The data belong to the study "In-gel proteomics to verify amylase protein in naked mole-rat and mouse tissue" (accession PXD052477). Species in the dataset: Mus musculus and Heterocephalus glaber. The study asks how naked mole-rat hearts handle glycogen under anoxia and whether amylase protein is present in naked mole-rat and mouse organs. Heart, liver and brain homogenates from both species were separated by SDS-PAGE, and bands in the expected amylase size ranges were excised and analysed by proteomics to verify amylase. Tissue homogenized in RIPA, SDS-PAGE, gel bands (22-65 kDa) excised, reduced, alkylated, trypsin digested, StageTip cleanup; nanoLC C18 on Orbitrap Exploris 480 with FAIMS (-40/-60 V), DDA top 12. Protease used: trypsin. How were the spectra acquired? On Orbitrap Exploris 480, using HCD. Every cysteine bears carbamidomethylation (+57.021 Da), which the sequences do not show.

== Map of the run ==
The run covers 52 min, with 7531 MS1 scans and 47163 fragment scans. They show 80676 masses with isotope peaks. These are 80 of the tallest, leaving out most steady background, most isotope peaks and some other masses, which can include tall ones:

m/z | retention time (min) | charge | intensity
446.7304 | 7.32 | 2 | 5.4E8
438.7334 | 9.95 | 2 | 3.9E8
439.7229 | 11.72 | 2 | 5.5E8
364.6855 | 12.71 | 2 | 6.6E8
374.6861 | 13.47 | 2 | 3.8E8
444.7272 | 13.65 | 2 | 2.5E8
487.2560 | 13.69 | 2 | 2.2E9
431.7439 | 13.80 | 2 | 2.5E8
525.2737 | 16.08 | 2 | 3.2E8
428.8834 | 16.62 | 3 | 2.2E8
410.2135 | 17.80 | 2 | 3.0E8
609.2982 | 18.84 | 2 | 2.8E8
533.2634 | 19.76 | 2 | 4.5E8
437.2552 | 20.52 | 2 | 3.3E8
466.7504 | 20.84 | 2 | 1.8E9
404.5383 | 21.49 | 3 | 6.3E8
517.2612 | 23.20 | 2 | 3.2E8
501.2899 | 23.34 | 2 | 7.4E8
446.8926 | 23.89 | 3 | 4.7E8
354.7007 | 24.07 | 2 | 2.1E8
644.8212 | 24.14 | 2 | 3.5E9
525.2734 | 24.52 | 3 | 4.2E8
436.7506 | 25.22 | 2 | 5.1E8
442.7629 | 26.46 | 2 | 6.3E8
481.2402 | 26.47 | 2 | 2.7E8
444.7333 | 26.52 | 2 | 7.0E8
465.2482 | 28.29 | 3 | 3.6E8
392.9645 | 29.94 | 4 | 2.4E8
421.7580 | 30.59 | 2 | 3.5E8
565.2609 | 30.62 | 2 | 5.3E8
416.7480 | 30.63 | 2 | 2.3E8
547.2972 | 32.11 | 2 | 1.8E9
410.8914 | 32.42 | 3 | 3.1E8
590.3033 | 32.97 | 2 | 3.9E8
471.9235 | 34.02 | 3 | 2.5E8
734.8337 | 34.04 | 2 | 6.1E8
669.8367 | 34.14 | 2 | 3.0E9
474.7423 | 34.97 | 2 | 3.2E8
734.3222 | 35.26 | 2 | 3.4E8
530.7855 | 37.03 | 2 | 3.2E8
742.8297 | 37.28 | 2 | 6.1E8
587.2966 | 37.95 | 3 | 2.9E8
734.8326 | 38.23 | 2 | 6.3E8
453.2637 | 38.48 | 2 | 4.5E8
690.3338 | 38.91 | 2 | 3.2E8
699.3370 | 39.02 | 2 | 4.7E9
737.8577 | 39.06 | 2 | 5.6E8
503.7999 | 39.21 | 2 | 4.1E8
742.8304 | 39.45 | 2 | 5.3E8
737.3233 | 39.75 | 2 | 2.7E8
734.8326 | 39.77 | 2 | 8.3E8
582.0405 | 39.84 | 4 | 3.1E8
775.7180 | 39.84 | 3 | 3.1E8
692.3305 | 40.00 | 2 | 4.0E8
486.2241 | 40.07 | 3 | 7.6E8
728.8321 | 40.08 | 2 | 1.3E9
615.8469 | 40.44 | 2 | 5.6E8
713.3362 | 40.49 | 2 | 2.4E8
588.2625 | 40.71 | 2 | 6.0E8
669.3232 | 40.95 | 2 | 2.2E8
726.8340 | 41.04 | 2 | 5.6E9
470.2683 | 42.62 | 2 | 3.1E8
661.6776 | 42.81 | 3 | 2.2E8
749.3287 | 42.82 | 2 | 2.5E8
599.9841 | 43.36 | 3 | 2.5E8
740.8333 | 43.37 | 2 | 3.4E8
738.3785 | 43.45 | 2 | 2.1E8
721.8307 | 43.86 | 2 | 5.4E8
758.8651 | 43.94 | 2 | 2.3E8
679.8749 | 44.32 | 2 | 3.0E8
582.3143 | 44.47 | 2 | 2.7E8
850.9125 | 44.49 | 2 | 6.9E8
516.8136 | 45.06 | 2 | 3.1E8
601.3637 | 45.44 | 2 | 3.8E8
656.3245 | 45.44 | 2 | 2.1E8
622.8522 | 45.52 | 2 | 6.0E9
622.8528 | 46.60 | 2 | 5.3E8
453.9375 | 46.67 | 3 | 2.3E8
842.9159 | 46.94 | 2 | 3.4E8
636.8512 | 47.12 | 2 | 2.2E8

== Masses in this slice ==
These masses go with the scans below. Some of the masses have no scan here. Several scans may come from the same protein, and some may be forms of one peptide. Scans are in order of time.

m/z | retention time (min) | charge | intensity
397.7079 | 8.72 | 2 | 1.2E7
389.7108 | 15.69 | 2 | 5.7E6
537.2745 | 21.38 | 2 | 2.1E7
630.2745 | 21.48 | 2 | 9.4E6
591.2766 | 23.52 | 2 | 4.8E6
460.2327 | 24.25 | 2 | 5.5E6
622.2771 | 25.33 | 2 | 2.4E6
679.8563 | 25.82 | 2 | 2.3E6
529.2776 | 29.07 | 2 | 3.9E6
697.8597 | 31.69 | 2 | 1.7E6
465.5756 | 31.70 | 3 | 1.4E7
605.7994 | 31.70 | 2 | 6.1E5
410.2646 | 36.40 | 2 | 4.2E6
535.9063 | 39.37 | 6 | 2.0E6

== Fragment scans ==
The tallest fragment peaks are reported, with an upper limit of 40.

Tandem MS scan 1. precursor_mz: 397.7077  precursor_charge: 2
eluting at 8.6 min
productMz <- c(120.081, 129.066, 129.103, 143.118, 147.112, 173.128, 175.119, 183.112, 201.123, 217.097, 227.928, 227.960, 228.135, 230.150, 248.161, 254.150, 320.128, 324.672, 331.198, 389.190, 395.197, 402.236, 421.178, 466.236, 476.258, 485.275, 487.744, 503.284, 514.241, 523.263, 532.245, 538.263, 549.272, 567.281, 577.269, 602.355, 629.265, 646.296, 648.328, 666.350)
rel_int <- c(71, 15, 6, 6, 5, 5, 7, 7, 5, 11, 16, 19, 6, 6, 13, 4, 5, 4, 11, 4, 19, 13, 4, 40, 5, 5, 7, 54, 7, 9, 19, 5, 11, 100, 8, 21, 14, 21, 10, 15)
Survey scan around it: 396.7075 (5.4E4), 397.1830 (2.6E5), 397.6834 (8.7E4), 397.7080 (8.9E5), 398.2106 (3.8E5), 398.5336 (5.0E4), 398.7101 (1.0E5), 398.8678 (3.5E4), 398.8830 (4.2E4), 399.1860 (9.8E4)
Putative IDs: {"GAVTAM[+15.9949]TK": "high, 99%"}
Source protein: Dehydrogenase/reductase SDR family member 4 (HSD17B14, G5BAH2, Heterocephalus glaber)
Peaks accounted for:
147.112	y1
248.161	y2
395.197	y3
466.236	y4
567.281	y5
666.350	y6
129.066	b2
228.135	b3
129.103	y1-H2O
230.150	y2-H2O
331.198	y3-CH4SO
402.236	y4-CH4SO
503.284	y5-CH4SO
549.272	y5-H2O
602.355	y6-CH4SO
324.672	y6-H2O^2
173.128	VT-CO internal
183.112	VT-H2O internal
201.123	VT internal
320.128	TAM[+15.9949] internal
421.178	TAM[+15.9949]T internal

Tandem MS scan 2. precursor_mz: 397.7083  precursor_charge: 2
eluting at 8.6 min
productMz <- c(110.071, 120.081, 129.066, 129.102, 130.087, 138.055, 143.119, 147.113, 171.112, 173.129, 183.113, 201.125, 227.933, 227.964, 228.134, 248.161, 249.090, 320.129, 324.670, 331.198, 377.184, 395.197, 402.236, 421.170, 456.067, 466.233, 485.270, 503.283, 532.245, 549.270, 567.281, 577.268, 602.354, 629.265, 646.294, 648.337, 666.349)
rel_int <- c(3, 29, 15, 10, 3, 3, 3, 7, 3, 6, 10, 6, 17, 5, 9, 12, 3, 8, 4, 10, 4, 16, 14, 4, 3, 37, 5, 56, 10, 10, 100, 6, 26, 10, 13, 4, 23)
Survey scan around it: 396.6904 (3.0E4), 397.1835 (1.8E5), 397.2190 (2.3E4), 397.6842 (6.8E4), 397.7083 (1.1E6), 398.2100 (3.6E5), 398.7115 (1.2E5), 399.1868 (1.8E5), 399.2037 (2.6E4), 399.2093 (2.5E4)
Same precursor as scan 1 and at about the same time. The peaks in common include scan 1's b2, b3, y1, y2, y3, y4, y5 and y6.
Putative IDs: {"GAVTAM[+15.9949]TK": "high, 99%"}
Source protein: Dehydrogenase/reductase SDR family member 4 (HSD17B14, G5BAH2, Heterocephalus glaber)
Peaks accounted for:
147.113	y1
248.161	y2
395.197	y3
466.233	y4
567.281	y5
666.349	y6
129.066	b2
228.134	b3
129.102	y1-H2O
130.087	y1-NH3
331.198	y3-CH4SO
377.184	y3-H2O
402.236	y4-CH4SO
503.283	y5-CH4SO
549.270	y5-H2O
602.354	y6-CH4SO
648.337	y6-H2O
324.670	y6-H2O^2
143.119	AV-CO internal
171.112	AV internal
173.129	VT-CO internal
183.113	VT-H2O internal
201.125	VT internal
249.090	M[+15.9949]T internal
320.129	TAM[+15.9949] internal

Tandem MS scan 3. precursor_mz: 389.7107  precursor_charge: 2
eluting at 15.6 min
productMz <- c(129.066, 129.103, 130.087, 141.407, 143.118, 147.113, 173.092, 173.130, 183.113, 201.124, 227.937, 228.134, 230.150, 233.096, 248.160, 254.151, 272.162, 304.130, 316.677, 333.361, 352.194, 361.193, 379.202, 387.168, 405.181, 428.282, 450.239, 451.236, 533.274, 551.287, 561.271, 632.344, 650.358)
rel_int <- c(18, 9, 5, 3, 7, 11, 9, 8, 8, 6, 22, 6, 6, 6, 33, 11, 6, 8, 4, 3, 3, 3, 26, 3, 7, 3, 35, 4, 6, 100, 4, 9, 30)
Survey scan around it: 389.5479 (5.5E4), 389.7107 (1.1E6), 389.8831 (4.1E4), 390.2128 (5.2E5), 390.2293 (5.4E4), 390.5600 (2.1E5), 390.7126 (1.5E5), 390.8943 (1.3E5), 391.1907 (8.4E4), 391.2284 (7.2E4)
Compared with scan 1, this peptide measures about 15.99 Da lighter. Recurring here: that scan's b2, b3, y1 and y2. Moved by the same mass: scan 1's y3 to 379.202, y4 to 450.239, y5 to 551.287, y6 to 650.358.
Putative IDs: {"GAVTAMTK": "high, 99%"}
Source protein: Dehydrogenase/reductase SDR family member 4 (HSD17B14, G5BAH2, Heterocephalus glaber)
Peaks accounted for:
147.113	y1
248.160	y2
379.202	y3
450.239	y4
551.287	y5
650.358	y6
129.066	b2
228.134	b3
129.103	y1-H2O
130.087	y1-NH3
230.150	y2-H2O
361.193	y3-H2O
533.274	y5-H2O
632.344	y6-H2O
316.677	y6-H2O^2
352.194	y7-H2O^2
173.092	TA internal
173.130	VT-CO internal
183.113	VT-H2O internal
201.124	VT internal
233.096	MT internal
254.151	AVT-H2O internal
272.162	AVT internal
304.130	TAM internal
405.181	TAMT internal

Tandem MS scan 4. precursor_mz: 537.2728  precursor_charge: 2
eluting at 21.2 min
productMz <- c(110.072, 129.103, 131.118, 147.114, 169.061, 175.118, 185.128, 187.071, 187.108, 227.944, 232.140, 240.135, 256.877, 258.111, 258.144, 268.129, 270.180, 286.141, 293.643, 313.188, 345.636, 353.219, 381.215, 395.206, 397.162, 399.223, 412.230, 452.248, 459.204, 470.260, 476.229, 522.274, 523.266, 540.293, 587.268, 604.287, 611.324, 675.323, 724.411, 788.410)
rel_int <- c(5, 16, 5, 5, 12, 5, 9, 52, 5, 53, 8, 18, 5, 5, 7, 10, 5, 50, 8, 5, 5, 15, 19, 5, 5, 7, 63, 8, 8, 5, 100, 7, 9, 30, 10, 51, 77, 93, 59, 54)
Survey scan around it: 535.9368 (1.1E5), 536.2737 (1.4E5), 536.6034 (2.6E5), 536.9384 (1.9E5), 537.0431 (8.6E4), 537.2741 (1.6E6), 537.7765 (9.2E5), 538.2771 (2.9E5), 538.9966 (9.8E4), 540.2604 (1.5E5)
Putative IDs: {"EGVLAQPM[+15.9949]GR": "high, 99%"}
Source protein: Dehydrogenase/reductase SDR family member 4 (HSD17B14, G5BAH2, Heterocephalus glaber)
Peaks accounted for:
175.118	y1
232.140	y2
476.229	y4
604.287	y5
675.323	y6
788.410	y7
187.071	b2
286.141	b3
399.223	b4
470.260	b5
412.230	y4-CH4SO
459.204	y4-NH3
611.324	y6-CH4SO
724.411	y7-CH4SO
169.061	b2-H2O
268.129	b3-H2O
381.215	b4-H2O
452.248	b5-H2O
258.144	a3
185.128	LA internal
270.180	GVL internal
313.188	LAQ internal

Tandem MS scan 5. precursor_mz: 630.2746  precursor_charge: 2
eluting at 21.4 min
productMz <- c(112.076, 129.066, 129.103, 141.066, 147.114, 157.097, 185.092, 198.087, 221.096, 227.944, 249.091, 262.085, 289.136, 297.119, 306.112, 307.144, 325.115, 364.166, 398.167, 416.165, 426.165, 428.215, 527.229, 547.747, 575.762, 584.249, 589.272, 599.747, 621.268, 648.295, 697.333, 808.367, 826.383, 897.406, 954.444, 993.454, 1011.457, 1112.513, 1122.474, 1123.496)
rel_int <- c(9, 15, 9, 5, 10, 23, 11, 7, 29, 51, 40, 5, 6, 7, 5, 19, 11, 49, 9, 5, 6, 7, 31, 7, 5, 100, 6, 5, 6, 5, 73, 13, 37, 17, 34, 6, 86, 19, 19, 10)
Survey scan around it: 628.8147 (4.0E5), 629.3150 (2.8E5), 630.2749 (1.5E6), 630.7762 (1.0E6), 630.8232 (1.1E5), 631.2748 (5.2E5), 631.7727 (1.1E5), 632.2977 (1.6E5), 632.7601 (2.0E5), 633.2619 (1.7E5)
Putative IDs: {"M[+15.9949]TGGAELGYGCK": "high, 99%"}
Source protein: Dehydrogenase/reductase SDR family member 4 (HSD17B14, G5BAH2, Heterocephalus glaber)
Peaks accounted for:
147.114	y1
307.144	y2
364.166	y3
527.229	y4
584.249	y5
697.333	y6
826.383	y7
897.406	y8
954.444	y9
1011.457	y10
1112.513	y11
249.091	b2
306.112	b3
129.103	y1-H2O
808.367	y7-H2O
993.454	y10-H2O
547.747	y11-H2O^2
185.092	b2-CH4SO
416.165	b5-H2O
221.096	a2
621.268	parent-H2O^2
129.066	GA internal

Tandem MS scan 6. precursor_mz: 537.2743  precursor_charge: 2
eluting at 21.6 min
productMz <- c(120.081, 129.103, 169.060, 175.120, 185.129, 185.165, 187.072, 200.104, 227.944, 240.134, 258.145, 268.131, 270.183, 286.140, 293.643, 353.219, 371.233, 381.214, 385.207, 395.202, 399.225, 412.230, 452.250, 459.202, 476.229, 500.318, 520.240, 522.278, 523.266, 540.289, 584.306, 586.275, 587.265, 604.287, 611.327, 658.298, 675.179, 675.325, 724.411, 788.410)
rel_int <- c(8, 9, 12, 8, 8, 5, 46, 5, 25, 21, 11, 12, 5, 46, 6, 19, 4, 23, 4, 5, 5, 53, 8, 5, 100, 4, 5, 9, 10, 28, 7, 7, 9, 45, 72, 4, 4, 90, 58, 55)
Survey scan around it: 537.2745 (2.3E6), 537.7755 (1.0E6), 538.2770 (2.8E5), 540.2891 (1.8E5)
The same precursor as scan 4 and at about the same time. Shared peaks include scan 4's b2, b3, b4, y1, y4, y5, y6 and y7.
Putative IDs: {"EGVLAQPM[+15.9949]GR": "high, 99%"}
Source protein: Dehydrogenase/reductase SDR family member 4 (HSD17B14, G5BAH2, Heterocephalus glaber)
Peaks accounted for:
175.120	y1
476.229	y4
604.287	y5
675.325	y6
788.410	y7
187.072	b2
286.140	b3
399.225	b4
412.230	y4-CH4SO
459.202	y4-NH3
540.289	y5-CH4SO
587.265	y5-NH3
611.327	y6-CH4SO
658.298	y6-NH3
724.411	y7-CH4SO
169.060	b2-H2O
268.131	b3-H2O
381.214	b4-H2O
452.250	b5-H2O
258.145	a3
185.129	LA internal
200.104	AQ internal
270.183	GVL internal

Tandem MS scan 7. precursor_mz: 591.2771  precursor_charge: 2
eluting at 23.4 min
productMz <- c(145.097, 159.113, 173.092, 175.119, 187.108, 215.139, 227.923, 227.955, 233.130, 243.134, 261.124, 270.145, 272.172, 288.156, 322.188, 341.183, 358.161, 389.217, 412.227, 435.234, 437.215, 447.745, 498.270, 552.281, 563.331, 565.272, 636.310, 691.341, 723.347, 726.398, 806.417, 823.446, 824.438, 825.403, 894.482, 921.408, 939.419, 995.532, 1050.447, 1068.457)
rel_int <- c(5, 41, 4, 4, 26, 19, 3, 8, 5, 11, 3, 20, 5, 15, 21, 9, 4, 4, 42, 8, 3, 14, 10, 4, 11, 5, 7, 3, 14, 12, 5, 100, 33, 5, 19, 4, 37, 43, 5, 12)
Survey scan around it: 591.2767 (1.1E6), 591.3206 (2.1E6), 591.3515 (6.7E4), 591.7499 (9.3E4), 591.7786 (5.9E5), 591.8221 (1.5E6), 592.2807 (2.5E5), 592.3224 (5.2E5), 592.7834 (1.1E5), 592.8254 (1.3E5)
Putative IDs: {"LEDTSAQDFR": "high, 99%"}
Source protein: Dehydrogenase/reductase SDR family member 4 (HSD17B14, G5BAH2, Heterocephalus glaber)
Peaks accounted for:
175.119	y1
322.188	y2
437.215	y3
565.272	y4
636.310	y5
723.347	y6
939.419	y8
1068.457	y9
243.134	b2
358.161	b3
921.408	y8-H2O
1050.447	y9-H2O
215.139	a2

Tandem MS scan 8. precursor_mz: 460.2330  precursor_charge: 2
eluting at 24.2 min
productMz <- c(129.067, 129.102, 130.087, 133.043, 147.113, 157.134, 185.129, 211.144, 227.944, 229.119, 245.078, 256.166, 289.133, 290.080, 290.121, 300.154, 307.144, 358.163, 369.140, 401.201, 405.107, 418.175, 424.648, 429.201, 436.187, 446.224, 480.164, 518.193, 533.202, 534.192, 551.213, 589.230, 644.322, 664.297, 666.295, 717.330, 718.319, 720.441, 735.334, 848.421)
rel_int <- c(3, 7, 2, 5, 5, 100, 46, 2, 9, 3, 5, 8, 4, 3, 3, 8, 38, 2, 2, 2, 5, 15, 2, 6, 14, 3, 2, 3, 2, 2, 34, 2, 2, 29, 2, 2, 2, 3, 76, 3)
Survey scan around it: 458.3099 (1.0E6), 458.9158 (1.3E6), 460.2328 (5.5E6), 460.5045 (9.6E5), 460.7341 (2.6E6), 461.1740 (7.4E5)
Putative IDs: {"ALALDECK": "high, 99%"}
Source protein: Dehydrogenase/reductase SDR family member 4 (HSD17B14, G5BAH2, Heterocephalus glaber)
Peaks accounted for:
147.113	y1
307.144	y2
436.187	y3
551.213	y4
664.297	y5
735.334	y6
848.421	y7
185.129	b2
256.166	b3
129.102	y1-H2O
130.087	y1-NH3
289.133	y2-H2O
290.121	y2-NH3
418.175	y3-H2O
533.202	y4-H2O
534.192	y4-NH3
717.330	y6-H2O
157.134	a2
229.119	LD internal
245.078	DE internal
290.080	EC internal
300.154	ALD internal
358.163	LDE internal
405.107	DEC internal
429.201	ALDE internal
518.193	LDEC internal
133.043	imm. C(cam)

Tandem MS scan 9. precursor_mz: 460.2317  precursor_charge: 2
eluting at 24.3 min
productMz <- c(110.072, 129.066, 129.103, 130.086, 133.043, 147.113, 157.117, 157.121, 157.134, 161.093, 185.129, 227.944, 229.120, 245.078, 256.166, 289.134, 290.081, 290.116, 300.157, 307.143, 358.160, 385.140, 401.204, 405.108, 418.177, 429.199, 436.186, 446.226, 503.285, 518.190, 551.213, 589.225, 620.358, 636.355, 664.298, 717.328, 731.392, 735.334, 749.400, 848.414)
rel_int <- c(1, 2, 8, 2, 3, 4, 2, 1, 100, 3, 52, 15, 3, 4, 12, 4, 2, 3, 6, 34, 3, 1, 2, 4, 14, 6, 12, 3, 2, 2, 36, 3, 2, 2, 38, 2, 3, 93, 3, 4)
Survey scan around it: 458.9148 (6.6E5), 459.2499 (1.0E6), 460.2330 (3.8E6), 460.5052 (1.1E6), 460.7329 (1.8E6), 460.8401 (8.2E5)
Same precursor as scan 8 and at about the same time. The peaks in common include that scan's b3, y1, y2, y3, y4, y5, y6 and y7.
Putative IDs: {"ALALDECK": "high, 99%"}
Source protein: Dehydrogenase/reductase SDR family member 4 (HSD17B14, G5BAH2, Heterocephalus glaber)
Peaks accounted for:
147.113	y1
307.143	y2
436.186	y3
551.213	y4
664.298	y5
735.334	y6
848.414	y7
185.129	b2
256.166	b3
129.103	y1-H2O
130.086	y1-NH3
289.134	y2-H2O
290.116	y2-NH3
418.177	y3-H2O
717.328	y6-H2O
157.134	a2
229.120	LD internal
245.078	DE internal
290.081	EC internal
300.157	ALD internal
358.160	LDE internal
405.108	DEC internal
429.199	ALDE internal
518.190	LDEC internal
133.043	imm. C(cam)

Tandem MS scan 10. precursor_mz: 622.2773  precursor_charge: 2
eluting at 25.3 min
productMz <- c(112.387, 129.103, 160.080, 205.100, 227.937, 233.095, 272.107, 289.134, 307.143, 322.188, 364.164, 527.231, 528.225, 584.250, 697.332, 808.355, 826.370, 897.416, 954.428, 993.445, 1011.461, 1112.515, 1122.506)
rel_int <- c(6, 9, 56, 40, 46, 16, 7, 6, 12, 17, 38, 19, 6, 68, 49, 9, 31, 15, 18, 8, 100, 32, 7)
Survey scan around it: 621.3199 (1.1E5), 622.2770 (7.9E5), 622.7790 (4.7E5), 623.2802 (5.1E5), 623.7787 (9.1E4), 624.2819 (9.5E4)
Compared with scan 5, the neutral mass is about 15.99 Da lighter. Recurring here: that scan's y4, y5, y6, y7, y8, y9, y10 and y11. Moved by the same mass: scan 5's b2 to 233.095.
Putative IDs: {"MTGGAELGYGCK": "high, 99%"}
Source protein: Dehydrogenase/reductase SDR family member 4 (HSD17B14, G5BAH2, Heterocephalus glaber)
Peaks accounted for:
307.143	y2
364.164	y3
527.231	y4
584.250	y5
697.332	y6
826.370	y7
897.416	y8
954.428	y9
1011.461	y10
1112.515	y11
233.095	b2
129.103	y1-H2O
289.134	y2-H2O
808.355	y7-H2O
993.445	y10-H2O
272.107	b3-H2O
205.100	a2

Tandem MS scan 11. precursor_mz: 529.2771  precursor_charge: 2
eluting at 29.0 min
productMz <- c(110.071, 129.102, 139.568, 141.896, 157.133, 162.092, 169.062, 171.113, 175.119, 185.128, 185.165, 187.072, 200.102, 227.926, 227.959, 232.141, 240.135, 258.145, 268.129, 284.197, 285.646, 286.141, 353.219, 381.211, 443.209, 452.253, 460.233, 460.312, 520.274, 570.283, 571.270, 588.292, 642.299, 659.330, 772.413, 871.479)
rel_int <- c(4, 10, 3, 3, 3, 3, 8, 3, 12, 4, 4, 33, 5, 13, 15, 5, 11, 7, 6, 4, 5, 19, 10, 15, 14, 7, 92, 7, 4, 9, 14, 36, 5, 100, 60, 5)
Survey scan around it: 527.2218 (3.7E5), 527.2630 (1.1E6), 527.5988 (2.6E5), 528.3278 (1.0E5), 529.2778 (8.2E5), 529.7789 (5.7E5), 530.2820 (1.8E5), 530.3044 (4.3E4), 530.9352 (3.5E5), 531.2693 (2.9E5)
Against scan 4, the neutral mass is about 15.99 Da lighter. The peaks in common include scan 4's b2, b3, y1 and y2. Moved by the same mass: that scan's y4 to 460.233, y5 to 588.292, y6 to 659.330, y7 to 772.413.
Putative IDs: {"EGVLAQPMGR": "high, 99%"}
Source protein: Dehydrogenase/reductase SDR family member 4 (HSD17B14, G5BAH2, Heterocephalus glaber)
Peaks accounted for:
175.119	y1
232.141	y2
460.233	y4
588.292	y5
659.330	y6
772.413	y7
871.479	y8
187.072	b2
286.141	b3
443.209	y4-NH3
571.270	y5-NH3
642.299	y6-NH3
169.062	b2-H2O
268.129	b3-H2O
381.211	b4-H2O
452.253	b5-H2O
258.145	a3
520.274	parent-H2O^2
157.133	LA-CO internal
185.128	LA internal
200.102	AQ internal
284.197	VLA internal

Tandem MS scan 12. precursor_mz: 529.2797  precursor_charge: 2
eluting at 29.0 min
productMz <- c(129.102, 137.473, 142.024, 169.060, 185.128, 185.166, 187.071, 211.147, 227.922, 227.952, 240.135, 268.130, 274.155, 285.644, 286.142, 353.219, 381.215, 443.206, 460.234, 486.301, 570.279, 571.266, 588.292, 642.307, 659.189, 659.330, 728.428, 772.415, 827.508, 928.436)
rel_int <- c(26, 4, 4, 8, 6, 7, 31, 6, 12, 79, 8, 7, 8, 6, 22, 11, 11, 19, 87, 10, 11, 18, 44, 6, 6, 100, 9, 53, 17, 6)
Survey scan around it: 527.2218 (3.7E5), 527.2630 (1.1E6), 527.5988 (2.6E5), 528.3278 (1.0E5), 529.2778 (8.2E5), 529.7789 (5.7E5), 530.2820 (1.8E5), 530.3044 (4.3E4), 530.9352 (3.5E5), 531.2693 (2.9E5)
The same precursor as scan 11 and at about the same time. Shared peaks include scan 11's b2, b3, y4, y5, y6 and y7.
Putative IDs: {"EGVLAQPMGR": "high, 99%"}
Source protein: Dehydrogenase/reductase SDR family member 4 (HSD17B14, G5BAH2, Heterocephalus glaber)
Peaks accounted for:
460.234	y4
588.292	y5
659.330	y6
772.415	y7
187.071	b2
286.142	b3
443.206	y4-NH3
571.266	y5-NH3
642.307	y6-NH3
169.060	b2-H2O
268.130	b3-H2O
381.215	b4-H2O
185.128	LA internal

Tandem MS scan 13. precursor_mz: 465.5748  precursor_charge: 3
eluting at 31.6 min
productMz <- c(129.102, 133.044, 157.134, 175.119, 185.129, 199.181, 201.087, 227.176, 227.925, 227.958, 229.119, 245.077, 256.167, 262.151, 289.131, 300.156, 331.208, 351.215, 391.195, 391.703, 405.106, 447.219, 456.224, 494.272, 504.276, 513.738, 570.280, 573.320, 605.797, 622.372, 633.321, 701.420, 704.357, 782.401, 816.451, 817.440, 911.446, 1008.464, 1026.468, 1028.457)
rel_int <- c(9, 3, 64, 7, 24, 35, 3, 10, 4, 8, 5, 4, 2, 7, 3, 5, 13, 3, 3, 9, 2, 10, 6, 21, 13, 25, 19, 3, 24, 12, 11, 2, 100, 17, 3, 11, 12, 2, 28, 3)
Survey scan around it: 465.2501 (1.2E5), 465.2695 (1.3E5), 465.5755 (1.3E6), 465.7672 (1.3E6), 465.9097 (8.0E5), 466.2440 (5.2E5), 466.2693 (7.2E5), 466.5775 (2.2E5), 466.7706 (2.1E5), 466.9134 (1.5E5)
Compared with scan 8, the neutral mass is about 475.25 Da heavier. Shared peaks include that scan's b2 and b3. Moved by the same mass: scan 8's y1 to 622.372 (y5 here), y2 to 782.401 (y6 here), y3 to 911.446 (y7 here), y4 to 1026.468 (y8 here).
Putative IDs: {"ALALDECKYGVR": "high, 99%"}
Source protein: Dehydrogenase/reductase SDR family member 4 (HSD17B14, G5BAH2, Heterocephalus glaber)
Peaks accounted for:
175.119	y1
331.208	y3
494.272	y4
622.372	y5
782.401	y6
391.703	y6^2
911.446	y7
456.224	y7^2
1026.468	y8
513.738	y8^2
570.280	y9^2
605.797	y10^2
185.129	b2
256.167	b3
447.219	y7-H2O^2
1008.464	y8-H2O
157.134	a2
229.119	LD internal
245.077	DE internal
289.131	CK internal
300.156	ALD internal
405.106	DEC internal
133.044	imm. C(cam)
Further peaks fit a co-eluting peptide: LIAELESR (2+), giving b2 227.176, y2 262.151, y3 391.195, y4 504.276, y5 633.321, y6 704.357, y7 817.440

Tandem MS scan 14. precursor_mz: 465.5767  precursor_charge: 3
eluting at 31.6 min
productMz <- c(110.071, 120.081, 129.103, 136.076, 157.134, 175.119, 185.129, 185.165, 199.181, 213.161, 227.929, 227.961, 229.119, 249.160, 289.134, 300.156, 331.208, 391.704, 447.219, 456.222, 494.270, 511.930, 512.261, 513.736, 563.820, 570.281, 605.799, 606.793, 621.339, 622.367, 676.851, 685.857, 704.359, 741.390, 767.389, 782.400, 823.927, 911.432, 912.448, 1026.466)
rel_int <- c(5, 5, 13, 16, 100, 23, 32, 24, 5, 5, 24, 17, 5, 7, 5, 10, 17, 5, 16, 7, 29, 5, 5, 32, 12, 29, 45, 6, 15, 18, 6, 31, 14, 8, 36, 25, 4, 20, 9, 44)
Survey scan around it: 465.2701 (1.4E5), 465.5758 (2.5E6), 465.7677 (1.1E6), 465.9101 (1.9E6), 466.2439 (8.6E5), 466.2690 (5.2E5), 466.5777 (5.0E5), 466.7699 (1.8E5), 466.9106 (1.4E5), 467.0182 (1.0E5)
Same precursor as scan 13 and at about the same time. The peaks in common include scan 13's y6, y6^2, y7, y7^2, y8, y8^2, y9^2 and y10^2.
Putative IDs: {"ALALDECKYGVR": "high, 99%"}
Source protein: Dehydrogenase/reductase SDR family member 4 (HSD17B14, G5BAH2, Heterocephalus glaber)
Peaks accounted for:
175.119	y1
331.208	y3
494.270	y4
622.367	y5
782.400	y6
391.704	y6^2
911.432	y7
456.222	y7^2
1026.466	y8
513.736	y8^2
570.281	y9^2
605.799	y10^2
185.129	b2
447.219	y7-H2O^2
157.134	a2
229.119	LD internal
289.134	CK internal
300.156	ALD internal
136.076	imm. Y

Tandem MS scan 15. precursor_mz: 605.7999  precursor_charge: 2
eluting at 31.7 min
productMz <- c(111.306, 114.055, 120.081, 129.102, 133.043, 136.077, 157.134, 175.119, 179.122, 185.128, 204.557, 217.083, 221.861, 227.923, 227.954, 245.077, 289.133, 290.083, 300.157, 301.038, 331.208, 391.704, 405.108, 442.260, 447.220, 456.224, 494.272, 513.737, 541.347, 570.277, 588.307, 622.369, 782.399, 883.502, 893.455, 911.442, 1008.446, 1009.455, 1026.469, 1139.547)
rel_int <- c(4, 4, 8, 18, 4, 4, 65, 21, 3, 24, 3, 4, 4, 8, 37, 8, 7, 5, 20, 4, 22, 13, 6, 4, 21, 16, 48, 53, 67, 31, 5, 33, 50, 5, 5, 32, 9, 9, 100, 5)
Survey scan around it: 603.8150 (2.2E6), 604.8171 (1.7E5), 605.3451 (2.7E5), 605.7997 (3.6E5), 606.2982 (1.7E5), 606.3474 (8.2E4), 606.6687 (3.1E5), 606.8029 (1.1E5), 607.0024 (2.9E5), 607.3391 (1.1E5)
Compared with scan 13, the neutral mass is about 184.12 Da lighter. The two peak together, so the shorter may have broken off the longer in the ion source. Recurring here: scan 13's y5, y6, y6^2, y7, y7^2, y8, y8^2 and y9^2.
Putative IDs: {"ALDECKYGVR": "high, 99%"}
Source protein: Dehydrogenase/reductase SDR family member 4 (HSD17B14, G5BAH2, Heterocephalus glaber)
Peaks accounted for:
175.119	y1
331.208	y3
494.272	y4
622.369	y5
782.399	y6
391.704	y6^2
911.442	y7
456.224	y7^2
1026.469	y8
513.737	y8^2
1139.547	y9
570.277	y9^2
185.128	b2
300.157	b3
447.220	y7-H2O^2
1008.446	y8-H2O
157.134	a2
217.083	DE-CO internal
245.077	DE internal
289.133	CK internal
290.083	EC internal
405.108	DEC internal
133.043	imm. C(cam)
136.077	imm. Y
1009.455	y8-H2O M+1

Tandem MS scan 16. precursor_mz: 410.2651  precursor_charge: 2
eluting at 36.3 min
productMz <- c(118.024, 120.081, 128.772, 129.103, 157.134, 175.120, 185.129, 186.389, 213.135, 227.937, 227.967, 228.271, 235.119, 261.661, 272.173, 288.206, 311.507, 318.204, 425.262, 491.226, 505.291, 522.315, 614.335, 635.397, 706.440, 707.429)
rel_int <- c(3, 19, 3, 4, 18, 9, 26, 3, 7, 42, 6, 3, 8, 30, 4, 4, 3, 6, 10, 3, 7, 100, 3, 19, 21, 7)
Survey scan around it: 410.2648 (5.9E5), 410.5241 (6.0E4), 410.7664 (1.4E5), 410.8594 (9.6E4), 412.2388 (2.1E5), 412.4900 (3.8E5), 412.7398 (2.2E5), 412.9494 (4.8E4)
Putative IDs: {"LALPHLR": "high, 99%"}
Source protein: Dehydrogenase/reductase SDR family member 4 (HSD17B14, G5BAH2, Heterocephalus glaber) (or a close relative)
Peaks accounted for:
175.120	y1
288.206	y2
425.262	y3
522.315	y4
261.661	y4^2
635.397	y5
318.204	y5^2
706.440	y6
185.129	b2
505.291	y4-NH3
157.134	a2
235.119	PH internal

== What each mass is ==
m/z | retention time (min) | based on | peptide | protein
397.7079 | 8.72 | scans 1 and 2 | GAVTAM[+15.9949]TK | HSD17B14
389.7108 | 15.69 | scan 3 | GAVTAMTK | HSD17B14
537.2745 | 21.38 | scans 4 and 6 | EGVLAQPM[+15.9949]GR | HSD17B14
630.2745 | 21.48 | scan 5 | M[+15.9949]TGGAELGYGCK | HSD17B14
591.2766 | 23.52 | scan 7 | LEDTSAQDFR | HSD17B14
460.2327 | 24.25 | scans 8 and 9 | ALALDECK | HSD17B14
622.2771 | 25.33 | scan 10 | MTGGAELGYGCK | HSD17B14
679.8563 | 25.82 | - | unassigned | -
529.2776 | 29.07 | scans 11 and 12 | EGVLAQPMGR | HSD17B14
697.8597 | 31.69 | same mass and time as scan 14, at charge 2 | ALALDECKYGVR | HSD17B14
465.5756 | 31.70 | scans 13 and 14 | ALALDECKYGVR | HSD17B14
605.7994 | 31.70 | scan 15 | ALDECKYGVR | HSD17B14
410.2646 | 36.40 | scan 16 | LALPHLR | HSD17B14 (or a close relative)
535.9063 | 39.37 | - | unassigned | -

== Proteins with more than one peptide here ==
- Scans 1, 2, 3, 4, 5, 6, 7, 8, 9, 10, 11, 12, 13, 14, 15 and 16: 8 peptides of Dehydrogenase/reductase SDR family member 4 (HSD17B14, G5BAH2, Heterocephalus glaber). These scans cover residues 99-108, 124-130, 159-178, 208-217 and 245-256 of its 274 residues. 1 of the peptides could also come from a close relative.